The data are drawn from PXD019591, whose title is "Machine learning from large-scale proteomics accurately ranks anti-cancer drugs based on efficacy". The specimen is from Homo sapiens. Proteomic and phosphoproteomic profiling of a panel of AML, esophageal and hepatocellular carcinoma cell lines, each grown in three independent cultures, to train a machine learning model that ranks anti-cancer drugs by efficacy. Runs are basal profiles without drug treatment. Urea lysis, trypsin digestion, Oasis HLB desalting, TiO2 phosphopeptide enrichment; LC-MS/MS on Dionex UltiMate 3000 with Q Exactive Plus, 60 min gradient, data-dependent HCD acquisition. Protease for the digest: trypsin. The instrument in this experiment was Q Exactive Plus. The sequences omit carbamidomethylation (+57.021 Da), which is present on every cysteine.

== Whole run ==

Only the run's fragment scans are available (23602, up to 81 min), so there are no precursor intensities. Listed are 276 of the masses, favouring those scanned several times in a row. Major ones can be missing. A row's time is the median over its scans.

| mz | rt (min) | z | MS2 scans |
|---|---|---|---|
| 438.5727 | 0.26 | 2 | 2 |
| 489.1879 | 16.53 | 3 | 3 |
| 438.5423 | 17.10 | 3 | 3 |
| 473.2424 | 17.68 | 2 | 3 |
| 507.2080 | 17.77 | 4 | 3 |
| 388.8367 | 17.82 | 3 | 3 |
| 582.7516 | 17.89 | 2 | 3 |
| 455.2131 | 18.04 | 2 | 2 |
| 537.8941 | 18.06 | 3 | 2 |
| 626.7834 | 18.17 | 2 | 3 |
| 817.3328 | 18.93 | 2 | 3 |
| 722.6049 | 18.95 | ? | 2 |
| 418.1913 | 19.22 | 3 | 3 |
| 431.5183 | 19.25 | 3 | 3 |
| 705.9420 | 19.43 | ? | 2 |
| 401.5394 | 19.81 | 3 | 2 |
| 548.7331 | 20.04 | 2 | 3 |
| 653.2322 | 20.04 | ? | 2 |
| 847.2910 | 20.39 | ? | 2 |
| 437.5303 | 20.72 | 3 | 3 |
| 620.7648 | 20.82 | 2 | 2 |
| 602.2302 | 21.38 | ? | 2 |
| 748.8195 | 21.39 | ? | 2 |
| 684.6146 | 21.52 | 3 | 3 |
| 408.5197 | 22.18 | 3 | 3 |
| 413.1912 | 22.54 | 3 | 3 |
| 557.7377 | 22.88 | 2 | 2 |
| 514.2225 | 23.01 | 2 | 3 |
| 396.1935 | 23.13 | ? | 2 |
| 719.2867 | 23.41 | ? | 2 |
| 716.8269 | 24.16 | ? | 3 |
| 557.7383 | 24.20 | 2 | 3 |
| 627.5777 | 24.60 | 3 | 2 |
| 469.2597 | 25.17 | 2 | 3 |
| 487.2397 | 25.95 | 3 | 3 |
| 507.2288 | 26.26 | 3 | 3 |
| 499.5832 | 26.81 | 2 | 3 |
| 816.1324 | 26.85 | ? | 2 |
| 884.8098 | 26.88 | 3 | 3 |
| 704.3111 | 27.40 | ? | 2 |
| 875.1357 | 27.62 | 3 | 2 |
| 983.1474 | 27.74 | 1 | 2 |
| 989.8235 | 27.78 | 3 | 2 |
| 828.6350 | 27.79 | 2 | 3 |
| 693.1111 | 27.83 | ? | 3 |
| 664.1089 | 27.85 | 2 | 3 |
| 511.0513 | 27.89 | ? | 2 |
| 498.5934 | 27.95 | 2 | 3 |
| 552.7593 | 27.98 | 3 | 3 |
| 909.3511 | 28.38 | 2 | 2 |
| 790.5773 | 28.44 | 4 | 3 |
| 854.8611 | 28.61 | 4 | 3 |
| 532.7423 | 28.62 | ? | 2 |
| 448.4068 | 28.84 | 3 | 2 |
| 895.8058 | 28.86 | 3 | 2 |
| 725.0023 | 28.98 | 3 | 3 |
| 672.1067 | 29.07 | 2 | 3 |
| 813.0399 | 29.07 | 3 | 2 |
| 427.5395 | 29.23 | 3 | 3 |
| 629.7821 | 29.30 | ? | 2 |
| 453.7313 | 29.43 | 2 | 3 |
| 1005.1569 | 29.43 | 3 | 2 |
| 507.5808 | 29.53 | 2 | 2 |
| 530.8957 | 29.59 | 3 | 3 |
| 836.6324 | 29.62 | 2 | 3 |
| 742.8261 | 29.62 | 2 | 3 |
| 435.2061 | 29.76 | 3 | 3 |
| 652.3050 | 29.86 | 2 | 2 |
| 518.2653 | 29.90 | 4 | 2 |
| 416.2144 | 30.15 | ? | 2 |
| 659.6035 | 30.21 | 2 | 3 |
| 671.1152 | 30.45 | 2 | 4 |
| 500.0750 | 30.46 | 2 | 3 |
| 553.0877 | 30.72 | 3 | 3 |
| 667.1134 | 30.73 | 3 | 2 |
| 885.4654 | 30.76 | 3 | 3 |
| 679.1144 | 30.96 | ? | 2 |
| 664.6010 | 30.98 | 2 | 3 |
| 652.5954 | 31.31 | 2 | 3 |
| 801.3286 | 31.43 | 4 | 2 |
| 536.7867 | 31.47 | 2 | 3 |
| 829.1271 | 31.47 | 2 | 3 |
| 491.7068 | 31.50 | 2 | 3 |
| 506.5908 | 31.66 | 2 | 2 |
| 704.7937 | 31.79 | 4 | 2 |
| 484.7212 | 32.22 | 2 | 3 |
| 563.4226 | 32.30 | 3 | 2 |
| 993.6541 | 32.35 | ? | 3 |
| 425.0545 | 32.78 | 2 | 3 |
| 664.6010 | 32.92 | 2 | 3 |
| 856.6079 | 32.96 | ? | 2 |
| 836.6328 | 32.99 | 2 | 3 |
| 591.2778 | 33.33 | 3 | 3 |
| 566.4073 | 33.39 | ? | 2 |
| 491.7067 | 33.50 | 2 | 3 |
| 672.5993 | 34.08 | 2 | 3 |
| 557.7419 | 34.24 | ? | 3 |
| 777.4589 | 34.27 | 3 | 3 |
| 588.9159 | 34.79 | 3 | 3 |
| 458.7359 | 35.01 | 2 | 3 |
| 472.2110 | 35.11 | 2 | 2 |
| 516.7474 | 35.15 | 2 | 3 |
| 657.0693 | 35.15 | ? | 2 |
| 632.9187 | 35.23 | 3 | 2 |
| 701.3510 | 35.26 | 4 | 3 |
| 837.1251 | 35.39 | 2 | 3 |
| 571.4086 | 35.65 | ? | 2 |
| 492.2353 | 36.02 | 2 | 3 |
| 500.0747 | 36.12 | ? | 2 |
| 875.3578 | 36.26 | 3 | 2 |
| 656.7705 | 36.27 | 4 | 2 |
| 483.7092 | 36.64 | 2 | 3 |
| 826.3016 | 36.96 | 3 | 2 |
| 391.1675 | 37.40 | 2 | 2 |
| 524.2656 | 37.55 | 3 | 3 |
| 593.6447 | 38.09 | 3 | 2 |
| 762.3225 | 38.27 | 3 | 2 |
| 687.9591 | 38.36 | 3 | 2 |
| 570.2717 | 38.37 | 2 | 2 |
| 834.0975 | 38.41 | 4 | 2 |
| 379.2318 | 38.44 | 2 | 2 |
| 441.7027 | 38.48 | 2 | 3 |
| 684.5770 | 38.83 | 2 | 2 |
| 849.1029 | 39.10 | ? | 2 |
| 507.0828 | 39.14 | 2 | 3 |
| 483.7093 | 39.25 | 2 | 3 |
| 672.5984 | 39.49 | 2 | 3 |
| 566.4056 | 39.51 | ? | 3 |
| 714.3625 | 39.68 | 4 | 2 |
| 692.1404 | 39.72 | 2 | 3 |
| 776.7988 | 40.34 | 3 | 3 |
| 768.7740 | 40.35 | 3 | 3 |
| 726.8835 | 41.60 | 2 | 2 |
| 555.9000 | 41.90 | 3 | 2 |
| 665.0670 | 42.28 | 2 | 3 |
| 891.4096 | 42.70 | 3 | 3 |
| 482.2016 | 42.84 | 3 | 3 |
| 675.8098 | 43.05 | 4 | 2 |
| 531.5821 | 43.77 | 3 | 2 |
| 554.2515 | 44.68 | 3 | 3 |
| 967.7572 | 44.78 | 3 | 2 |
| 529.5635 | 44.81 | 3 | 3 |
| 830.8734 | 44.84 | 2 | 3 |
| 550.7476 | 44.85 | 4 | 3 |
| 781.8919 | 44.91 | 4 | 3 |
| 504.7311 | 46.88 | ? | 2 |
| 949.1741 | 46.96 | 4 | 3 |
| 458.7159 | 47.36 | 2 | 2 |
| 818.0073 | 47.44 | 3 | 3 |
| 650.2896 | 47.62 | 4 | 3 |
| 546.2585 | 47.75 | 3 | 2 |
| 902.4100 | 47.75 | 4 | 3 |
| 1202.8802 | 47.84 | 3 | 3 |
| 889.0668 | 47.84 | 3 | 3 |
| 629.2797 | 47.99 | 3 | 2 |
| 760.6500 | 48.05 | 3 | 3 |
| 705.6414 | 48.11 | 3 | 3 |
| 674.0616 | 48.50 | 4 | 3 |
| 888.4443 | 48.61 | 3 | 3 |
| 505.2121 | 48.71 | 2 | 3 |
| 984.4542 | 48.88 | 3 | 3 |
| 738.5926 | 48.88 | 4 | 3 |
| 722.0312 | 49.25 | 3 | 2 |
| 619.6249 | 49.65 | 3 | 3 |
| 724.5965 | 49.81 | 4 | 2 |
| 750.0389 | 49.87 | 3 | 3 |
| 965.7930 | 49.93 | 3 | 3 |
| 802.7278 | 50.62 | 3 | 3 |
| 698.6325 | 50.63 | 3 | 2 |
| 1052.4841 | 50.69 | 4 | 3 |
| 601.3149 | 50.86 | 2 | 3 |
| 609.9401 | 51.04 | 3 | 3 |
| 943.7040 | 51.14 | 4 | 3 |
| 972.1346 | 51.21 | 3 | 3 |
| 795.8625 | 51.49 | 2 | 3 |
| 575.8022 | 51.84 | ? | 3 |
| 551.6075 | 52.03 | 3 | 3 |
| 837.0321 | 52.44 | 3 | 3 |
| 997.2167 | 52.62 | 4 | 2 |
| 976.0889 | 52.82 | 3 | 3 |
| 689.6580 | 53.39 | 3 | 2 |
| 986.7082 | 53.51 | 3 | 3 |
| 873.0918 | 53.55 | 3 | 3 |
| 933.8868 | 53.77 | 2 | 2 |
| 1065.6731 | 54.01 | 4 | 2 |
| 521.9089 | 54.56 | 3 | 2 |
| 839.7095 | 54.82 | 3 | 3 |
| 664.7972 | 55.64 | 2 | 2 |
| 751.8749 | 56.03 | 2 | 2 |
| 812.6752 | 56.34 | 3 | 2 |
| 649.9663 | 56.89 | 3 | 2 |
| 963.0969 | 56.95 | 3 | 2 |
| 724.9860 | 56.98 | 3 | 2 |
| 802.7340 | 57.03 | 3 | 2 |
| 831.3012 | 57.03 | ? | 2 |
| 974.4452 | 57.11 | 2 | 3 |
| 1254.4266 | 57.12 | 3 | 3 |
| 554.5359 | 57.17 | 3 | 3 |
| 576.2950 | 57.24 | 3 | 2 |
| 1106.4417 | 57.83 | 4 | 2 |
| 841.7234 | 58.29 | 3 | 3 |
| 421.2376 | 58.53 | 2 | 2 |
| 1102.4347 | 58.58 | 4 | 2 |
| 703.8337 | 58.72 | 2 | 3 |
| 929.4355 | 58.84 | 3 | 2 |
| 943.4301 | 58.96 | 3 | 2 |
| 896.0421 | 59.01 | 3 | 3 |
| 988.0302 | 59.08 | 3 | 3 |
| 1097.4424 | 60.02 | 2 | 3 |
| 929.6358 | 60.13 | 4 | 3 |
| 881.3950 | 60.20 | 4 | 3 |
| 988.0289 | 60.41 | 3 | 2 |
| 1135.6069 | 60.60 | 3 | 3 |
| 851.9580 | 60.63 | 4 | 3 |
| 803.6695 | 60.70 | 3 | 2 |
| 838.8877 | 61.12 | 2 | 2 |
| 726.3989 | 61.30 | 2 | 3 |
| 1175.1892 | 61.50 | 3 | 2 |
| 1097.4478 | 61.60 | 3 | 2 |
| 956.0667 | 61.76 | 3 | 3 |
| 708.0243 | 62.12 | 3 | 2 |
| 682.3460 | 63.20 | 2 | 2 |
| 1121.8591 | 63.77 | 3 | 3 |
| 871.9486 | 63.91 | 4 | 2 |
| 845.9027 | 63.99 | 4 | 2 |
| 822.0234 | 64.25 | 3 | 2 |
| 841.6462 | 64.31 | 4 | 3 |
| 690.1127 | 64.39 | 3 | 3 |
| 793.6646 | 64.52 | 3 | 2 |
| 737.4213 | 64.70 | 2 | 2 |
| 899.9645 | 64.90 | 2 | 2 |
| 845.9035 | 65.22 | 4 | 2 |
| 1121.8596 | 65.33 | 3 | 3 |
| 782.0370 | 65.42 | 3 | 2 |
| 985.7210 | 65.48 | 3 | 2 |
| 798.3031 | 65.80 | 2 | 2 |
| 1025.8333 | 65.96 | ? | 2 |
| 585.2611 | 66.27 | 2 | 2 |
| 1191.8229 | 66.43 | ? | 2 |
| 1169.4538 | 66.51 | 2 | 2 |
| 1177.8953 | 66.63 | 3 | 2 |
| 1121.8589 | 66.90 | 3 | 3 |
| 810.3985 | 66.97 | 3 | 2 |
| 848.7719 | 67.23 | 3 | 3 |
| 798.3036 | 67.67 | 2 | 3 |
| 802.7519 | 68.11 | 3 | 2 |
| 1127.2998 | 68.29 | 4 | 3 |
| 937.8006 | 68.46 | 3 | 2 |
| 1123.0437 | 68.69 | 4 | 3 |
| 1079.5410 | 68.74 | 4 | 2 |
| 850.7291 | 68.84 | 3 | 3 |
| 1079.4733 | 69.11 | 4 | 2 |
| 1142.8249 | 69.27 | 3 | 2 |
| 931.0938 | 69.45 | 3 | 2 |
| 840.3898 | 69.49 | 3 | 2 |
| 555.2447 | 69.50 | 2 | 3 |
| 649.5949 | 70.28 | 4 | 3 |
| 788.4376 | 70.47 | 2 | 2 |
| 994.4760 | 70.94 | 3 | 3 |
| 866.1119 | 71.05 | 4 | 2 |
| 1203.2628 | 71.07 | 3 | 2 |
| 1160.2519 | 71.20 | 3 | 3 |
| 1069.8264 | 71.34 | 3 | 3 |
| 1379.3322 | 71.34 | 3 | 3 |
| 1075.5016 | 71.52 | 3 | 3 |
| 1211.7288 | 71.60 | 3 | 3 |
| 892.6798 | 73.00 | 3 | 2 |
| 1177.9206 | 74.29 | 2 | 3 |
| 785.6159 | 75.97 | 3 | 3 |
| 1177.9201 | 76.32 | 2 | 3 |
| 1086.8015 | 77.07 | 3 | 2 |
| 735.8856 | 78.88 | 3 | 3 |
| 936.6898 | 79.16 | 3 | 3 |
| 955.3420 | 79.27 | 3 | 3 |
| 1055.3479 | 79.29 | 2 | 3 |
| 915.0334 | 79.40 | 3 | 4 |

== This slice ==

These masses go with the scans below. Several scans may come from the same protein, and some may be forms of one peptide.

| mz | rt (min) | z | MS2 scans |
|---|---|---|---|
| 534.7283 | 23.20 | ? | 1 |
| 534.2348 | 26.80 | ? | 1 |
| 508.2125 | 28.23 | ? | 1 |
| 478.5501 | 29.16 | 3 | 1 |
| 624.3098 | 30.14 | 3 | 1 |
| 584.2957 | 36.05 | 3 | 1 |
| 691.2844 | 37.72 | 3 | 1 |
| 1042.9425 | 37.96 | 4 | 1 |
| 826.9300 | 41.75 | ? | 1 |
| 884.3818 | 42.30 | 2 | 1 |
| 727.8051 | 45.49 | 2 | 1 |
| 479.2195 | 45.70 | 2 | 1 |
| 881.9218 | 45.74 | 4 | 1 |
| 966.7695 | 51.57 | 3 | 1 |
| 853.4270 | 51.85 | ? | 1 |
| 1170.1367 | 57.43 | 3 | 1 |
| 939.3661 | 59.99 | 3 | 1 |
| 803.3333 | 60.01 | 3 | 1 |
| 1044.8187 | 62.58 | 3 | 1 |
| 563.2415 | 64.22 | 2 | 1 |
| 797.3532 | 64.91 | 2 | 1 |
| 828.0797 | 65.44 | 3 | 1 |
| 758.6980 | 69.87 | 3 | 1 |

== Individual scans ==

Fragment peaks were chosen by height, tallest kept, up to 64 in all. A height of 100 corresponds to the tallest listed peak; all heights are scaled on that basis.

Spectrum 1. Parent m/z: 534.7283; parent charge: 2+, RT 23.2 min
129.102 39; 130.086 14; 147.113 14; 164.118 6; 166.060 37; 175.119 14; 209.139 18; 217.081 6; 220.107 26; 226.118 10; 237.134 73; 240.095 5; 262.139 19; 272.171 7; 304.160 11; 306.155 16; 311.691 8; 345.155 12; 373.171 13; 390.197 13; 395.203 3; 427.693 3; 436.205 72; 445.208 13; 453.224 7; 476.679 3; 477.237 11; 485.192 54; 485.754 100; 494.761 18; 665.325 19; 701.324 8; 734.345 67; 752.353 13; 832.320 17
Rank 1: VHS[Phospho]FQQDK - firm
Matched peaks: 147.113 y1+; 262.139 y2+; 390.197 y3+; 665.325 y5+; 832.320 y6+; 485.192 y7++; 237.134 b2+; 129.102 y1-H2O+; 130.086 y1-NH3+; 373.171 y3-NH3+; 734.345 y6-H3PO4+; 436.205 y7-H3PO4++; 476.679 y7-NH3++; 306.155 b3-H3PO4+; 453.224 b4-H3PO4+; 209.139 a2+

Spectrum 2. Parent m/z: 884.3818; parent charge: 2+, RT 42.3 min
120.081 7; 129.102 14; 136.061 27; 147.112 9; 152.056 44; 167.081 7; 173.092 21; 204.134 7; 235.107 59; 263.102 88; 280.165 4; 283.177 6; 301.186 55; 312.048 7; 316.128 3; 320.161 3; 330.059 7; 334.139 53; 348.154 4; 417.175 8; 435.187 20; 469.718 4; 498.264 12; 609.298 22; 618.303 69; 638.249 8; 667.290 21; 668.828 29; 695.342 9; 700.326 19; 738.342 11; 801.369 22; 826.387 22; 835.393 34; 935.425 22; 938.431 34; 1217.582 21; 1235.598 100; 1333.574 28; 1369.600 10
Rank 1: DFATPSLHTSDQS[Phospho]PGK - good; alternatively DFATPSLHTS[Phospho]DQSPGK - speculative
Localization is not certain.
Matched peaks, assuming the first: 147.112 y1+; 204.134 y2+; 301.186 y3+; 1333.574 y12+; 667.290 y12++; 263.102 b2+; 334.139 b3+; 435.187 b4+; 129.102 y1-H2O+; 283.177 y3-H2O+; 498.264 y5-H3PO4+; 700.326 y7-H3PO4+; 801.369 y8-H3PO4+; 938.431 y9-H3PO4+; 469.718 y9-H3PO4++; 1235.598 y12-H3PO4+; 618.303 y12-H3PO4++; 668.828 y13-H3PO4++; 316.128 b3-H2O+; 417.175 b4-H2O+; 1369.600 b13-H3PO4+; 235.107 a2+; 835.393 precursor-H3PO4++; 173.092 int(AT); 320.161 int(FAT); 120.081 immonium F

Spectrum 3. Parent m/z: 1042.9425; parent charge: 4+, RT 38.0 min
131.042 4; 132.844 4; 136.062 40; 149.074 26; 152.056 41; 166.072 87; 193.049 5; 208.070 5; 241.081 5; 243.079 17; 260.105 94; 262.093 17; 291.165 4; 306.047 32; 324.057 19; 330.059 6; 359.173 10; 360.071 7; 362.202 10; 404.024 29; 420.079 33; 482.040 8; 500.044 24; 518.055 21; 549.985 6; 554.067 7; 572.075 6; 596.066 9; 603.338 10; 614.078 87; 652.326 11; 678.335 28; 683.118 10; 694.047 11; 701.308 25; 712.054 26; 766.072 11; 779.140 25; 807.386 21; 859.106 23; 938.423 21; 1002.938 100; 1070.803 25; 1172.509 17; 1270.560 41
Rank 1: MQVDQEEPHVEEQQQQTPAENKAES[Phospho]EEMETSQAGSK isolated at M+2 - good; alternatively MQVDQEEPHVEEQQQQT[Phospho]PAENKAESEEMETSQAGSK isolated at M+2 - speculative
Localization is not certain.
Matched peaks, assuming the first: 291.165 y3+; 362.202 y4+; 678.335 y7+; 807.386 y8+; 938.423 y9+; 260.105 b2+; 359.173 b3+; 1002.938 y19-H3PO4++; 243.079 b2-NH3+; 1172.509 b20-H2O++

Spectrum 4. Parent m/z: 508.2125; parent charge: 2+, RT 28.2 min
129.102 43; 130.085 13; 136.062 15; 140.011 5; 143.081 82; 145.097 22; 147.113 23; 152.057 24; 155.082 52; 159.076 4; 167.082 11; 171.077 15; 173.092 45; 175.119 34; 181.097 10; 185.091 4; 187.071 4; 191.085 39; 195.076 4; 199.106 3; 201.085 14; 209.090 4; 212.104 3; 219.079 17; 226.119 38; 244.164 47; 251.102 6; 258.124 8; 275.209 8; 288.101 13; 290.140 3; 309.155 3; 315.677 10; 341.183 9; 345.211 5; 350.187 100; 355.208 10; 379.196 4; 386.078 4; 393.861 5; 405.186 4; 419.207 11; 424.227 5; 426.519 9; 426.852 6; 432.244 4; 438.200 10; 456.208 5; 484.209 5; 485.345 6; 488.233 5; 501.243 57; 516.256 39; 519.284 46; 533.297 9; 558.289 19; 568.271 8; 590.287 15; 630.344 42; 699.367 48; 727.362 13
Rank 1: SMS[Phospho]PTSTPK - firm
Matched peaks: 147.113 y1+; 244.164 y2+; 345.211 y3+; 432.244 y4+; 533.297 y5+; 630.344 y6+; 315.677 y6++; 219.079 b2+; 386.078 b3+; 129.102 y1-H2O+; 130.085 y1-NH3+; 699.367 y7-H3PO4+; 350.187 y7-H3PO4++; 288.101 b3-H3PO4+; 191.085 a2+

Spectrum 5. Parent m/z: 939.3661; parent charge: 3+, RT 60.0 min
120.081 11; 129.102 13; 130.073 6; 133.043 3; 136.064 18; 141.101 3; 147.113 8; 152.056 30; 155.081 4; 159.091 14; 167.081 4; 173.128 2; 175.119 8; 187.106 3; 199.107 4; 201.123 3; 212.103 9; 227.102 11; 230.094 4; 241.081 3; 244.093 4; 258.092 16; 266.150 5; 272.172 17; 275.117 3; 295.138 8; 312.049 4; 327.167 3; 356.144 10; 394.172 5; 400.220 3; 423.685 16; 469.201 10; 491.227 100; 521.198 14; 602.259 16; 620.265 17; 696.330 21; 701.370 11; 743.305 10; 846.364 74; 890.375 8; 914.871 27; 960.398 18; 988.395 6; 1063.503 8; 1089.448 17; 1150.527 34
Rank 1: EEGGPCLFPGSDS[Phospho]WQENPEEPCSK - fair; alternatively EEGGPCLFPGS[Phospho]DSWQENPEEPCSK - speculative
Localization is not certain.
Matched peaks, assuming the first: 147.113 y1+; 394.172 y3+; 491.227 y4+; 620.265 y5+; 846.364 y7+; 423.685 y7++; 960.398 y8+; 1089.448 y9+; 743.305 b7+; 890.375 b8+; 129.102 y1-H2O+; 602.259 y5-H2O+; 914.871 y16-H3PO4++; 988.395 y17-H3PO4++; 241.081 b2-H2O+; 155.081 int(GP); 199.107 int(PE-CO); 212.103 int(NP); 227.102 int(PE); 230.094 int(PC-CO); 244.093 int(EN); 258.092 int(PC); 356.144 int(PEE); 469.201 int(QENP); 120.081 immonium F; 133.043 immonium C(cam); 159.091 immonium W

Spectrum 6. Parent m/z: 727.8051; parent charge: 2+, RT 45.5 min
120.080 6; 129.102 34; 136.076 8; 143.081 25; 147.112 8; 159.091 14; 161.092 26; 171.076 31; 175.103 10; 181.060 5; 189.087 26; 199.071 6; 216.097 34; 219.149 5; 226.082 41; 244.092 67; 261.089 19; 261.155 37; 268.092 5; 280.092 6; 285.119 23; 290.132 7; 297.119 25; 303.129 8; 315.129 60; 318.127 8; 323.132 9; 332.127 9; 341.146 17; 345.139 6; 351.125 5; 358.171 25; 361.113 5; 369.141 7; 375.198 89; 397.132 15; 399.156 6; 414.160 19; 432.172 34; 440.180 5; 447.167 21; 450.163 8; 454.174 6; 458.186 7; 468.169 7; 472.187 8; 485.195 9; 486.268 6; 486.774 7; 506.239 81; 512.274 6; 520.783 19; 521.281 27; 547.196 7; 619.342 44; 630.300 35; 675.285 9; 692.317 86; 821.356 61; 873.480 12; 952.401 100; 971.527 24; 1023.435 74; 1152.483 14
Rank 1: STNEAMEWMNNK - firm
Matched peaks: 147.112 y1+; 261.155 y2+; 375.198 y3+; 506.239 y4+; 692.317 y5+; 821.356 y6+; 952.401 y7+; 1023.435 y8+; 1152.483 y9+; 189.087 b2+; 303.129 b3+; 432.172 b4+; 129.102 y1-H2O+; 358.171 y3-NH3+; 675.285 y5-NH3+; 171.076 b2-H2O+; 285.119 b3-H2O+; 414.160 b4-H2O+; 485.195 b5-H2O+; 161.092 a2+; 216.097 int(TN); 226.082 int(NE-H2O); 244.092 int(NE); 261.089 int(ME); 290.132 int(WM-CO); 297.119 int(NEA-H2O); 315.129 int(NEA); 318.127 int(WM); 332.127 int(EAM); 345.139 int(TNE); 447.167 int(MEW); 159.091 immonium W

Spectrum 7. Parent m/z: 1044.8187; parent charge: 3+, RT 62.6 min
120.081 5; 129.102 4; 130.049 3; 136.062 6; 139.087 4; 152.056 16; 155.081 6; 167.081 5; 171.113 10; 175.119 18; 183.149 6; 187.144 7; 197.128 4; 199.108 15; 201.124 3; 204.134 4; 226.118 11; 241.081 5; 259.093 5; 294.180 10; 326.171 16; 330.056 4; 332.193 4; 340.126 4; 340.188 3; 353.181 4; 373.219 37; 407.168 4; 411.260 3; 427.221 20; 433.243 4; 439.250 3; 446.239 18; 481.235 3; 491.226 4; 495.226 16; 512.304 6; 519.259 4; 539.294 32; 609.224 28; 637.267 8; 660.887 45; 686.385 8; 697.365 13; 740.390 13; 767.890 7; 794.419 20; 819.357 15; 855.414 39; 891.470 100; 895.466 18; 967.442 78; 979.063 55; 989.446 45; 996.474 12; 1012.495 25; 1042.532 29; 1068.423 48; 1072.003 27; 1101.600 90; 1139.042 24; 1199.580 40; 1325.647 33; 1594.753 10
Rank 1: TPLDLFAHFGPEPGDHSDPLPPSAPS[Phospho]PTR - firm
Matched peaks: 175.119 y1+; 373.219 y3+; 637.267 y5+; 989.446 y9+; 495.226 y9++; 1199.580 y11+; 199.108 b2+; 427.221 b4+; 895.466 b8+; 1042.532 b9+; 1325.647 b12+; 1594.753 b15+; 967.442 b18++; 539.294 y5-H3PO4+; 697.365 y7-H3PO4+; 794.419 y8-H3PO4+; 891.470 y9-H3PO4+; 446.239 y9-H3PO4++; 1101.600 y11-H3PO4+; 855.414 y17-H3PO4++; 1139.042 y22-H3PO4++; 294.180 b3-H2O+; 740.390 b7-H2O+; 171.113 a2+; 155.081 int(GP); 326.171 int(PLD); 340.126 int(DHS); 353.181 int(PPSA); 407.168 int(PGDH); 609.224 int(PGDHSD); 120.081 immonium F

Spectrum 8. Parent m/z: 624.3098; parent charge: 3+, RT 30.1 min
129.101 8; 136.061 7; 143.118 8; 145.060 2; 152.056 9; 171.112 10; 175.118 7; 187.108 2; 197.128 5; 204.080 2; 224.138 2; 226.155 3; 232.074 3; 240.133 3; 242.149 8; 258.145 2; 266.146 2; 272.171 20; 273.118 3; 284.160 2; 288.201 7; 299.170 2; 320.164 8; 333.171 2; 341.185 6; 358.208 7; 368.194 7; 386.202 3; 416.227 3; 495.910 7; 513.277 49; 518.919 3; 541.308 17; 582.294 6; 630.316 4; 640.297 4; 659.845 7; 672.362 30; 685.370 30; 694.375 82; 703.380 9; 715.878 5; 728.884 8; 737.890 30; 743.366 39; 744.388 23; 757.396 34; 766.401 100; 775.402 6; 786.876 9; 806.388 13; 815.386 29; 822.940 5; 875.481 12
Rank 1: AGLGSPERPPKTS[Phospho]PGSPR - good
Matched peaks: 175.118 y1+; 272.171 y2+; 416.227 y4+; 513.277 y5+; 630.316 y11++; 743.366 y13++; 786.876 y14++; 815.386 y15++; 242.149 b3+; 299.170 b4+; 386.202 b5+; 582.294 y6-H3PO4+; 694.375 y13-H3PO4++; 737.890 y14-H3PO4++; 766.401 y15-H3PO4++; 806.388 y15-H2O++; 822.940 y16-H3PO4++; 224.138 b3-H2O+; 368.194 b5-H2O+; 358.208 a5+; 143.118 int(GL-CO); 145.060 int(GS); 171.112 int(GL); 226.155 int(PK); 240.133 int(LGS-H2O); 258.145 int(LGS)

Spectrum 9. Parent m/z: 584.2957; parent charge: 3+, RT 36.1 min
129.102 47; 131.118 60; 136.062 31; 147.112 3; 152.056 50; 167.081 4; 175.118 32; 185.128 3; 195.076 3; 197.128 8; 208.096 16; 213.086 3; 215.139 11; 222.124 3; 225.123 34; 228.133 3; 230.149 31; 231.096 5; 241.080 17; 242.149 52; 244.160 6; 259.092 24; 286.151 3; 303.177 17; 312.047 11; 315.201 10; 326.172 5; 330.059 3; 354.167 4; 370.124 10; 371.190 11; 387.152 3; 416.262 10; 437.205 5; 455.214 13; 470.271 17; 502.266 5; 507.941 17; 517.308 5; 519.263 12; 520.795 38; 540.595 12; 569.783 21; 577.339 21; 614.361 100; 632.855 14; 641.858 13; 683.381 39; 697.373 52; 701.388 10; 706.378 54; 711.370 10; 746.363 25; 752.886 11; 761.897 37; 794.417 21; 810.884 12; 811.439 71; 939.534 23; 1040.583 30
Rank 1: LQEEITKQS[Phospho]PTLQR - firm
Matched peaks: 175.118 y1+; 303.177 y2+; 416.262 y3+; 517.308 y4+; 614.361 y5+; 455.214 y7++; 519.263 y8++; 569.783 y9++; 242.149 b2+; 371.190 b3+; 286.151 y2-NH3+; 683.381 y6-H3PO4+; 811.439 y7-H3PO4+; 939.534 y8-H3PO4+; 470.271 y8-H3PO4++; 1040.583 y9-H3PO4+; 520.795 y9-H3PO4++; 577.339 y10-H3PO4++; 641.858 y11-H3PO4++; 706.378 y12-H3PO4++; 746.363 y12-H2O++; 810.884 y13-NH3++; 225.123 b2-NH3+; 354.167 b3-NH3+; 197.128 int(IT-H2O); 215.139 int(IT); 230.149 int(TK); 231.096 int(EE-CO); 241.080 int(EE-H2O); 259.092 int(EE); 387.152 int(QEE)

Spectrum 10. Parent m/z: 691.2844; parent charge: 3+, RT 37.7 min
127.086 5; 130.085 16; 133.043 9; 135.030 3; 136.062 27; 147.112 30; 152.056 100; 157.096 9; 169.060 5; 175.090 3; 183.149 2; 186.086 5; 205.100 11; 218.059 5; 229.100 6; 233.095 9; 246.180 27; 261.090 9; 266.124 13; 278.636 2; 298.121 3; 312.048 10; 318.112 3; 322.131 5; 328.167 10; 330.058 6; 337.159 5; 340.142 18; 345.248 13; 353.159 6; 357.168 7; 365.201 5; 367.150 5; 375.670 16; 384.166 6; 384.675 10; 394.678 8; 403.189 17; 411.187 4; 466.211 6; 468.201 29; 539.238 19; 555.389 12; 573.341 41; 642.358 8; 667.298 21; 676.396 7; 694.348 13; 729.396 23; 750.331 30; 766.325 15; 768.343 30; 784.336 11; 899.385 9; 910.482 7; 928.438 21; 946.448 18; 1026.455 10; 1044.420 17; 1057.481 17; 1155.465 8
Rank 1: AMHQAQTMEGCSS[Phospho]PMVVK - good; alternatively AMHQAQTMEGCS[Phospho]SPMVVK - speculative
Localization is not certain.
Matched peaks, assuming the first: 147.112 y1+; 246.180 y2+; 345.248 y3+; 573.341 y5+; 1044.420 y9+; 340.142 b3+; 468.201 b4+; 539.238 b5+; 667.298 b6+; 768.343 b7+; 384.675 b7++; 899.385 b8+; 130.085 y1-NH3+; 642.358 y6-H3PO4+; 729.396 y7-H3PO4+; 365.201 y7-H3PO4++; 946.448 y9-H3PO4+; 322.131 b3-H2O+; 750.331 b7-H2O+; 375.670 b7-H2O++; 175.090 a2+; 205.100 int(TM-CO); 218.059 int(GC); 229.100 int(PM); 233.095 int(TM); 261.090 int(ME); 266.124 int(HQ); 318.112 int(MEG); 328.167 int(PMV); 337.159 int(HQA); 133.043 immonium C(cam)

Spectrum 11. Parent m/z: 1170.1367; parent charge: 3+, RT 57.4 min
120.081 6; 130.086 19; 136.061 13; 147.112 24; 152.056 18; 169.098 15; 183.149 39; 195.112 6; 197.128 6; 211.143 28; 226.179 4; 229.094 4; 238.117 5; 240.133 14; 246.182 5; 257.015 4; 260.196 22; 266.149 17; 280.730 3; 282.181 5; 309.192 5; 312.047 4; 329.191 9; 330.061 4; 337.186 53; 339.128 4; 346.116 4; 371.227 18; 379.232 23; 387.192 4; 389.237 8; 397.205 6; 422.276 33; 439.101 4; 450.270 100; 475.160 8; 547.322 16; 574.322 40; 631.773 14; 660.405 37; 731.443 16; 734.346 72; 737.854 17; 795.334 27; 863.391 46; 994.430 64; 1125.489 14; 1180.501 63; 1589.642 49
Rank 1: LPPAAPIADSENNNSTMAS[Phospho]AS[Phospho]EGEMECGQELK - speculative; alternatively LPPAAPIADS[Phospho]ENNNSTMAS[Phospho]ASEGEMECGQELK - speculative; alternatively LPPAAPIADS[Phospho]ENNNSTMASAS[Phospho]EGEMECGQELK - speculative; alternatively LPPAAPIADSENNNST[Phospho]MAS[Phospho]ASEGEMECGQELK - speculative
Localization is not certain.
Matched peaks, assuming the first: 147.112 y1+; 260.196 y2+; 389.237 y3+; 574.322 y5+; 734.346 y6+; 863.391 y7+; 994.430 y8+; 1180.501 y10+; 211.143 b2+; 379.232 b4+; 450.270 b5+; 547.322 b6+; 660.405 b7+; 731.443 b8+; 130.086 y1-NH3+; 371.227 y3-H2O+; 183.149 a2+; 422.276 a5+; 169.098 int(PA); 195.112 int(PP); 229.094 int(NN); 240.133 int(PAA); 266.149 int(PPA); 282.181 int(API); 337.186 int(PPAA); 346.116 int(CGQ); 397.205 int(PIAD); 475.160 int(ECGQ)

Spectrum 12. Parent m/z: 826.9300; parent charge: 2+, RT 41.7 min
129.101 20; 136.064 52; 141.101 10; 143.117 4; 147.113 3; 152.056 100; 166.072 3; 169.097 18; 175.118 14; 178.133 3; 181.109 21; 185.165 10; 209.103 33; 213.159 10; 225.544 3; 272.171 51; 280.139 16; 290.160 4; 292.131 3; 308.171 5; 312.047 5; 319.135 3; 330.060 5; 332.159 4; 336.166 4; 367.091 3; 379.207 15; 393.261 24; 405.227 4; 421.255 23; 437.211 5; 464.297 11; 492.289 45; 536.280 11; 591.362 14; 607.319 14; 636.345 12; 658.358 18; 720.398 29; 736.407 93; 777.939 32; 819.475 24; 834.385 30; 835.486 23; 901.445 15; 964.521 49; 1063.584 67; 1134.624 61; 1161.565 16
Rank 1: IVAHAVEVPAVQS[Phospho]PR - firm
Matched peaks: 175.118 y1+; 272.171 y2+; 834.385 y7+; 1161.565 y10+; 213.159 b2+; 421.255 b4+; 492.289 b5+; 591.362 b6+; 720.398 b7+; 819.475 b8+; 736.407 y7-H3PO4+; 835.486 y8-H3PO4+; 964.521 y9-H3PO4+; 1063.584 y10-H3PO4+; 1134.624 y11-H3PO4+; 636.345 y12-H3PO4++; 185.165 a2+; 393.261 a4+; 464.297 a5+; 777.939 precursor-H3PO4++; 141.101 int(PA-CO); 169.097 int(PA); 181.109 int(AH-CO); 209.103 int(AH); 280.139 int(AHA); 308.171 int(VAH); 379.207 int(VAHA); 437.211 int(HAVE)

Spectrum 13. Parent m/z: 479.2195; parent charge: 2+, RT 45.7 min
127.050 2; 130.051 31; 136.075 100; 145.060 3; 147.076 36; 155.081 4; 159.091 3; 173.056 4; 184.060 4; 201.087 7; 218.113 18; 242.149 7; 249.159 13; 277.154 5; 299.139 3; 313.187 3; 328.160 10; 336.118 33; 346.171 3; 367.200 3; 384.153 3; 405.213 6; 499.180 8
Rank 1: DGYYIQAQ - firm
Matched peaks: 147.076 y1+; 218.113 y2+; 346.171 y3+; 173.056 b2+; 336.118 b3+; 499.180 b4+; 130.051 y1-NH3+; 201.087 y2-NH3+; 328.160 y3-H2O+; 145.060 a2+; 242.149 int(IQ); 249.159 int(YI-CO); 277.154 int(YI); 313.187 int(IQA); 384.153 int(GYY); 405.213 int(YIQ); 136.075 immonium Y

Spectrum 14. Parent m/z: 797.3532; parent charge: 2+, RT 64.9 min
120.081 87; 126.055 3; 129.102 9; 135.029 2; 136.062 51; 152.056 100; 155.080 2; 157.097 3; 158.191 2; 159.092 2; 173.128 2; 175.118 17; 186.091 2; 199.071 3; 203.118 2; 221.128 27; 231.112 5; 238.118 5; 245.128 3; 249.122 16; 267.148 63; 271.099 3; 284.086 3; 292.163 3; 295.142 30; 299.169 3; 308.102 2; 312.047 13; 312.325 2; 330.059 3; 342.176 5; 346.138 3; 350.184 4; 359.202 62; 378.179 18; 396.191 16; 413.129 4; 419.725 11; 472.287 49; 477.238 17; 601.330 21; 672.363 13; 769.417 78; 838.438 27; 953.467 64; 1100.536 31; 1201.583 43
Rank 1: FFTFDS[Phospho]PAELPSR - firm
Matched peaks: 175.118 y1+; 359.202 y3+; 472.287 y4+; 601.330 y5+; 672.363 y6+; 769.417 y7+; 295.142 b2+; 396.191 b3+; 342.176 y3-NH3+; 838.438 y8-H3PO4+; 419.725 y8-H3PO4++; 953.467 y9-H3PO4+; 477.238 y9-H3PO4++; 1100.536 y10-H3PO4+; 1201.583 y11-H3PO4+; 378.179 b3-H2O+; 267.148 a2+; 221.128 int(FT-CO); 231.112 int(FT-H2O); 249.122 int(FT); 120.081 immonium F

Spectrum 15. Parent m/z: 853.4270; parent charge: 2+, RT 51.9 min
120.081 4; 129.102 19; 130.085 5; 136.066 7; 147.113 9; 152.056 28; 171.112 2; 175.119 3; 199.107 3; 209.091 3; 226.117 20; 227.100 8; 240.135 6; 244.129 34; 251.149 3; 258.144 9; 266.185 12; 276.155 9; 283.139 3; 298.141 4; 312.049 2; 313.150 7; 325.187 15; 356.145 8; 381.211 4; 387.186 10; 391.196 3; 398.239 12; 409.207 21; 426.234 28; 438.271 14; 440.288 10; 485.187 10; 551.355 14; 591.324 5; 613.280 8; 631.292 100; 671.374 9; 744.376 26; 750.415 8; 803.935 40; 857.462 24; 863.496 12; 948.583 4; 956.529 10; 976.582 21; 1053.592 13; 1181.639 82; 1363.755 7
Rank 1: KDS[Phospho]IPQVLLPEEEK isolated at M+1 - good
Matched peaks: 147.113 y1+; 276.155 y2+; 631.292 y5+; 744.376 y6+; 857.462 y7+; 956.529 y8+; 1181.639 y10+; 591.324 y10++; 244.129 b2+; 129.102 y1-H2O+; 130.085 y1-NH3+; 258.144 y2-H2O+; 387.186 y3-H2O+; 613.280 y5-H2O+; 1363.755 y12-H3PO4+; 226.117 b2-H2O+; 227.100 b2-NH3+; 313.150 b3-H3PO4+; 426.234 b4-H3PO4+; 750.415 b7-H3PO4+; 863.496 b8-H3PO4+; 976.582 b9-H3PO4+; 803.935 precursor-H3PO4++; 325.187 int(PQV); 356.145 int(PEE); 438.271 int(IPQV); 485.187 int(PEEE); 551.355 int(PQVLL)

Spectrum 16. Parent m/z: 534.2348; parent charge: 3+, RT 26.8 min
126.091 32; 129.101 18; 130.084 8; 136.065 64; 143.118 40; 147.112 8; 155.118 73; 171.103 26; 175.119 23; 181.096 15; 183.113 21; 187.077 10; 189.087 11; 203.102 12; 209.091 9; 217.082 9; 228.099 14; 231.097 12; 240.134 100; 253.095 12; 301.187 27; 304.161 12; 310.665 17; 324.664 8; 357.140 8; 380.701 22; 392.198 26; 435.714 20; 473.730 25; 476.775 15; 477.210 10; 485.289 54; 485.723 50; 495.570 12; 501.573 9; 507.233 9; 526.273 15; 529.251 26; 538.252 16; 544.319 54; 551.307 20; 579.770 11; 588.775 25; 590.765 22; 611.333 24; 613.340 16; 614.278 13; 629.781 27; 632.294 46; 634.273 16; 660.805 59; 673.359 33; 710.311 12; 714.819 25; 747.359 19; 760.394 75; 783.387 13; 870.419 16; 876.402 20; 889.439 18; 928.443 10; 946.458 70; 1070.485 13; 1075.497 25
Rank 1: S[Phospho]LGSTEGESESRPGK - firm
Matched peaks: 147.112 y1+; 301.187 y3+; 544.319 y5+; 673.359 y6+; 760.394 y7+; 380.701 y7++; 889.439 y8+; 946.458 y9+; 473.730 y9++; 1075.497 y10+; 538.252 y10++; 588.775 y11++; 632.294 y12++; 660.805 y13++; 129.101 y1-H2O+; 130.084 y1-NH3+; 928.443 y9-H2O+; 529.251 y10-H2O++; 579.770 y11-H2O++; 183.113 b2-H3PO4+; 240.134 b3-H3PO4+; 614.278 b7-H3PO4+; 253.095 a2+; 501.573 precursor-H3PO4+++; 189.087 int(ST); 203.102 int(TE-CO); 217.082 int(ES); 231.097 int(TE)

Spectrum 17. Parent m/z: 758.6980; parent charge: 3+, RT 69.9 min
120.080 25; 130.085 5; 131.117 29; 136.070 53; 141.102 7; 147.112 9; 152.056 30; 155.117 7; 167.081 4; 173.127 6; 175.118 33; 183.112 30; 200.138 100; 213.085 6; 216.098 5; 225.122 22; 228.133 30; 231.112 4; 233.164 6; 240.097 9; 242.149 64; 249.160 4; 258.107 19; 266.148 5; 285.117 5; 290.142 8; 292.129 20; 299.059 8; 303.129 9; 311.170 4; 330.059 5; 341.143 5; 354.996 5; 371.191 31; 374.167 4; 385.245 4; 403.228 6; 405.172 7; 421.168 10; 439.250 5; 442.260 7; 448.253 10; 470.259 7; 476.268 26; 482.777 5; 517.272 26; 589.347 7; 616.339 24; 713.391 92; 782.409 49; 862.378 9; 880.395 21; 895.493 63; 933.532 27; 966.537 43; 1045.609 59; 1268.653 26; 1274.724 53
Rank 1: NIYQEFLSSQALS[Phospho]PVNIDR - firm
Matched peaks: 175.118 y1+; 290.142 y2+; 403.228 y3+; 517.272 y4+; 616.339 y5+; 713.391 y6+; 880.395 y7+; 228.133 b2+; 782.409 y7-H3PO4+; 862.378 y7-H2O+; 895.493 y8-H3PO4+; 448.253 y8-H3PO4++; 966.537 y9-H3PO4+; 1268.653 y12-H3PO4+; 374.167 b3-NH3+; 200.138 a2+; 216.098 int(SQ); 240.097 int(QE-H2O); 258.107 int(QE); 285.117 int(SSQ-H2O); 292.129 int(YQ); 303.129 int(SSQ); 311.170 int(PVN); 405.172 int(QEF); 421.168 int(YQE); 120.080 immonium F

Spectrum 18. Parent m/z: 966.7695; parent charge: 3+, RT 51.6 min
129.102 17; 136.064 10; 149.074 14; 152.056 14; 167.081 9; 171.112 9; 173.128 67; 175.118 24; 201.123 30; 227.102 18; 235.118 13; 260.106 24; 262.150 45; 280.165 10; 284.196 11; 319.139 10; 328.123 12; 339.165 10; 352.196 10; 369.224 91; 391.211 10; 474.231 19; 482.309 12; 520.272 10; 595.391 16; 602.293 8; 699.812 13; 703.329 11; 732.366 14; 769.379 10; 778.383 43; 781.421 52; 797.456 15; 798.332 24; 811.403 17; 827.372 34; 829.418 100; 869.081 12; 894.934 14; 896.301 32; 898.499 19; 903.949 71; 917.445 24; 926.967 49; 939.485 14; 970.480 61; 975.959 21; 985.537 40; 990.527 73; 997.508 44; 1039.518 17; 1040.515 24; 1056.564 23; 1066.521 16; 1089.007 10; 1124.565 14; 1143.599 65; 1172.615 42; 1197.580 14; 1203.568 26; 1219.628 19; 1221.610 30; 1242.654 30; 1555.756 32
Rank 1: MQNGFGSPEPSLPGTPHS[Phospho]PAPPSGGTWK - good
Matched peaks: 732.366 y7+; 829.418 y8+; 997.508 y10+; 699.812 y13++; 827.372 y16++; 975.959 y19++; 1089.007 y21++; 260.106 b2+; 129.102 y1-H2O+; 474.231 y4-NH3+; 811.403 y8-H2O+; 1066.521 y11-H3PO4+; 602.293 y12-H3PO4++; 1555.756 y16-H3PO4+; 778.383 y16-H3PO4++; 926.967 y19-H3PO4++; 319.139 int(NGF); 339.165 int(PPSG)

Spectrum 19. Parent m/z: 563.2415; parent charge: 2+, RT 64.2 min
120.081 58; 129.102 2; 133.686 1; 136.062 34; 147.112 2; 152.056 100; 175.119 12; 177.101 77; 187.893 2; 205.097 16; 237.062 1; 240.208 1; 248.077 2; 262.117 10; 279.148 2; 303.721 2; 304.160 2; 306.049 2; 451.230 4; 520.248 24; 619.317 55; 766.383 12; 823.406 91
Rank 1: GFGFVS[Phospho]FER - firm
Matched peaks: 175.119 y1+; 304.160 y2+; 451.230 y3+; 205.097 b2+; 262.117 b3+; 520.248 y4-H3PO4+; 619.317 y5-H3PO4+; 766.383 y6-H3PO4+; 823.406 y7-H3PO4+; 177.101 a2+; 120.081 immonium F

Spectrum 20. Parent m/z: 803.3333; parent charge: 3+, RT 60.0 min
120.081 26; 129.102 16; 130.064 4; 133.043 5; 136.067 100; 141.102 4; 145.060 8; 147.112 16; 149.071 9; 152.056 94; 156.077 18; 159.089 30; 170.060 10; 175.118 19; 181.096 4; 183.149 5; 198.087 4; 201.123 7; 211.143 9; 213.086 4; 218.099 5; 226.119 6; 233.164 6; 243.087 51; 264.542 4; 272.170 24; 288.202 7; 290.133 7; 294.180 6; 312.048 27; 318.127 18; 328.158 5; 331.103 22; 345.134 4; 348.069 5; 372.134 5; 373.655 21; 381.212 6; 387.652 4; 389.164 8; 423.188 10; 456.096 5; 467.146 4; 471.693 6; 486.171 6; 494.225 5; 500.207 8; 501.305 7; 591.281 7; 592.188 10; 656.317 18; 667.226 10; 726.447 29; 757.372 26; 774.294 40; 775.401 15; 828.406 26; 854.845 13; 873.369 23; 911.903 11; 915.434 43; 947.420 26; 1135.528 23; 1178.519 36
Rank 1: HGS[Phospho]MVS[Phospho]LVSGASGYSATSTSSFK - firm
Matched peaks: 147.112 y1+; 294.180 y2+; 381.212 y3+; 656.317 y6+; 757.372 y7+; 828.406 y8+; 915.434 y9+; 1135.528 y11+; 592.188 b5+; 486.171 b8++; 129.102 y1-H2O+; 494.225 b5-H3PO4+; 774.294 b7-H3PO4+; 387.652 b7-H3PO4++; 873.369 b8-H3PO4+; 290.133 int(TST); 423.188 int(YSAT); 120.081 immonium F

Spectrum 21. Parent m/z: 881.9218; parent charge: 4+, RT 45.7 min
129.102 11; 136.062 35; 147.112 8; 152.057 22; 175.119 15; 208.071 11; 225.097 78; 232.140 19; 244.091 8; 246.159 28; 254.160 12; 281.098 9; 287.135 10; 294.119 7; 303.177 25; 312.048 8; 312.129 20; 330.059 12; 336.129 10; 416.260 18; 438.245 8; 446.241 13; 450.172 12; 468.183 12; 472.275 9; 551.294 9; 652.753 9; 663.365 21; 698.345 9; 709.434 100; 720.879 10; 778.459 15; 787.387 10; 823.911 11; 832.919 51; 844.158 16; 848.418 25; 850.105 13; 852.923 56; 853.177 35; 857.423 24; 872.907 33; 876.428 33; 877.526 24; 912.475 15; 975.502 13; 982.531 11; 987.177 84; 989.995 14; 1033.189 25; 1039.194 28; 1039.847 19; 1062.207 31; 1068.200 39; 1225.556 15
Rank 1: SHSSS[Phospho]PQSVLWNRPQPSEDRLPSQQGLAEAR - tentative; alternatively SHSS[Phospho]SPQSVLWNRPQPSEDRLPSQQGLAEAR - speculative; alternatively SHSSSPQS[Phospho]VLWNRPQPSEDRLPSQQGLAEAR - speculative
Localization is not certain.
Matched peaks, assuming the first: 175.119 y1+; 246.159 y2+; 446.241 y4+; 663.365 y12++; 720.879 y13++; 989.995 y18++; 850.105 y22+++; 987.177 y26+++; 225.097 b2+; 312.129 b3+; 294.119 b3-H2O+; 468.183 b5-H3PO4+; 857.423 precursor-H3PO4++++; 698.345 int(PSEDRL)

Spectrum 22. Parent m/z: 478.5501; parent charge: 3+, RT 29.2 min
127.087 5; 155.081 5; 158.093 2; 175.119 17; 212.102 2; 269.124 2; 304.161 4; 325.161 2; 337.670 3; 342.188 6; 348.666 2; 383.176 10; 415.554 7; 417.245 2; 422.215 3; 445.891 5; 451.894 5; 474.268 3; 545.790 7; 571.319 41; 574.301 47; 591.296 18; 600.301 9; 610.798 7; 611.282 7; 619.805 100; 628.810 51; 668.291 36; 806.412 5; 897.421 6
Rank 1: PGGARPCS[Phospho]PGLER - firm
Matched peaks: 175.119 y1+; 304.161 y2+; 417.245 y3+; 474.268 y4+; 571.319 y5+; 155.081 b2+; 212.102 b3+; 348.666 b7++; 158.093 y1-NH3+; 897.421 y8-H3PO4+; 591.296 y11-H3PO4++; 619.805 y12-H3PO4++; 422.215 b5-NH3+; 383.176 b8-H3PO4++; 127.087 a2+; 445.891 precursor-H3PO4+++; 342.188 int(GGAR)

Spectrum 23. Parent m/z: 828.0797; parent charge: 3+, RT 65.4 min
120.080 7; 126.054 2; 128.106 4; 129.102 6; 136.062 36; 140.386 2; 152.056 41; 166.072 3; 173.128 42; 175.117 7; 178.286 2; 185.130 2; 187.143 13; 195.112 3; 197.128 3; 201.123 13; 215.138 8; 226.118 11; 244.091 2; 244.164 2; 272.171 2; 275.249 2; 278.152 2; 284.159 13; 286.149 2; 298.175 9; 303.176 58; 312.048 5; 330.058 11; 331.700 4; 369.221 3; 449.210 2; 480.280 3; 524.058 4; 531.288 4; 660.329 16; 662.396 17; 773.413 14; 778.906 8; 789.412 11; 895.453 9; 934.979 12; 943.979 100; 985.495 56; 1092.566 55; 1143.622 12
Rank 1: SITIT[Phospho]PPDRYDSLGLLELDQR - firm
Matched peaks: 175.117 y1+; 303.176 y2+; 531.288 y4+; 660.329 y5+; 773.413 y6+; 1143.622 y10+; 789.412 y13++; 895.453 y15++; 943.979 y16++; 201.123 b2+; 286.149 y2-NH3+; 934.979 y16-H2O++; 985.495 y17-H3PO4++; 1092.566 y19-H3PO4++; 284.159 b3-H2O+; 173.128 a2+; 187.143 int(IT-CO); 195.112 int(PP); 197.128 int(IT-H2O); 215.138 int(IT); 244.091 int(DQ)

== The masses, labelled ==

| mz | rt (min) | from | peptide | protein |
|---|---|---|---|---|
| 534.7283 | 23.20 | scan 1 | VHS[Phospho]FQQDK | TICRR |
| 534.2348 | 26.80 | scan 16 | S[Phospho]LGSTEGESESRPGK | RGS14 |
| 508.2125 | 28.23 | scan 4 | SMS[Phospho]PTSTPK | PCF11 |
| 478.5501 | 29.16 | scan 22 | PGGARPCS[Phospho]PGLER | ITPKA |
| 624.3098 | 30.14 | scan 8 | AGLGSPERPPKTS[Phospho]PGSPR | CCDC86 |
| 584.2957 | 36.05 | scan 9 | LQEEITKQS[Phospho]PTLQR | USP14 |
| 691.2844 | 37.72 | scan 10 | AMHQAQTMEGCSS[Phospho]PMVVK (site uncertain) | CELF1 (or a close relative) |
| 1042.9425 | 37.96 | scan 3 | MQVDQEEPHVEEQQQQTPAENKAES[Phospho]EEMETSQAGSK isolated at M+2 (site uncertain) | HSPA4 |
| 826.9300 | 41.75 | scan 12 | IVAHAVEVPAVQS[Phospho]PR | CDCA5 |
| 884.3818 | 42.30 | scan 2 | DFATPSLHTSDQS[Phospho]PGK (site uncertain) | RNF213 |
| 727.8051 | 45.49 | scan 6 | STNEAMEWMNNK | HSPA4 |
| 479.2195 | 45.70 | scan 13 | DGYYIQAQ | RAN |
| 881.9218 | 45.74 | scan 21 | SHSSS[Phospho]PQSVLWNRPQPSEDRLPSQQGLAEAR (site uncertain) | MTMR14 |
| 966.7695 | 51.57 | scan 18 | MQNGFGSPEPSLPGTPHS[Phospho]PAPPSGGTWK | ZNF687 |
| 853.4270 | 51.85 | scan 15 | KDS[Phospho]IPQVLLPEEEK isolated at M+1 | ARHGEF6 |
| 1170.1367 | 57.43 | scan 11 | LPPAAPIADSENNNSTMAS[Phospho]AS[Phospho]EGEMECGQELK (only a guess) | RNF213, if the peptide is right |
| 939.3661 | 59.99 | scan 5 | EEGGPCLFPGSDS[Phospho]WQENPEEPCSK (site uncertain) | RNF213 |
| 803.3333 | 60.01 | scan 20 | HGS[Phospho]MVS[Phospho]LVSGASGYSATSTSSFK | CERT1 |
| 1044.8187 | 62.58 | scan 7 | TPLDLFAHFGPEPGDHSDPLPPSAPS[Phospho]PTR | ZNF687 |
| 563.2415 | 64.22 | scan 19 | GFGFVS[Phospho]FER | PABPC1 (or a close relative) |
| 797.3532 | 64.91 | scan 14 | FFTFDS[Phospho]PAELPSR | TOR4A |
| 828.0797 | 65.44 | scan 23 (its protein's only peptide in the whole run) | SITIT[Phospho]PPDRYDSLGLLELDQR | AKT2 (rests on one peptide) |
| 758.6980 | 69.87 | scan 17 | NIYQEFLSSQALS[Phospho]PVNIDR | RGS14 |

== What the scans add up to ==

- Scans 2 and 5: 2 peptides of E3 ubiquitin-protein ligase RNF213 (RNF213, Q63HN8). These scans cover residues 57-80 and 2261-2276 of its 5207 residues. Scan 11 may belong here too.
- Scans 3 and 6: 2 peptides of Heat shock 70 kDa protein 4 (HSPA4, P34932). These scans cover residues 522-557 and 737-748 of its 840 residues.
- Scans 7 and 18: 2 peptides of Zinc finger protein 687 (ZNF687, Q8N1G0). These scans cover residues 123-150 and 158-186 of its 1237 residues.
- Scans 16 and 17: 2 peptides of Regulator of G-protein signaling 14 (RGS14, O43566). These scans cover residues 120-138 and 288-302 of its 566 residues.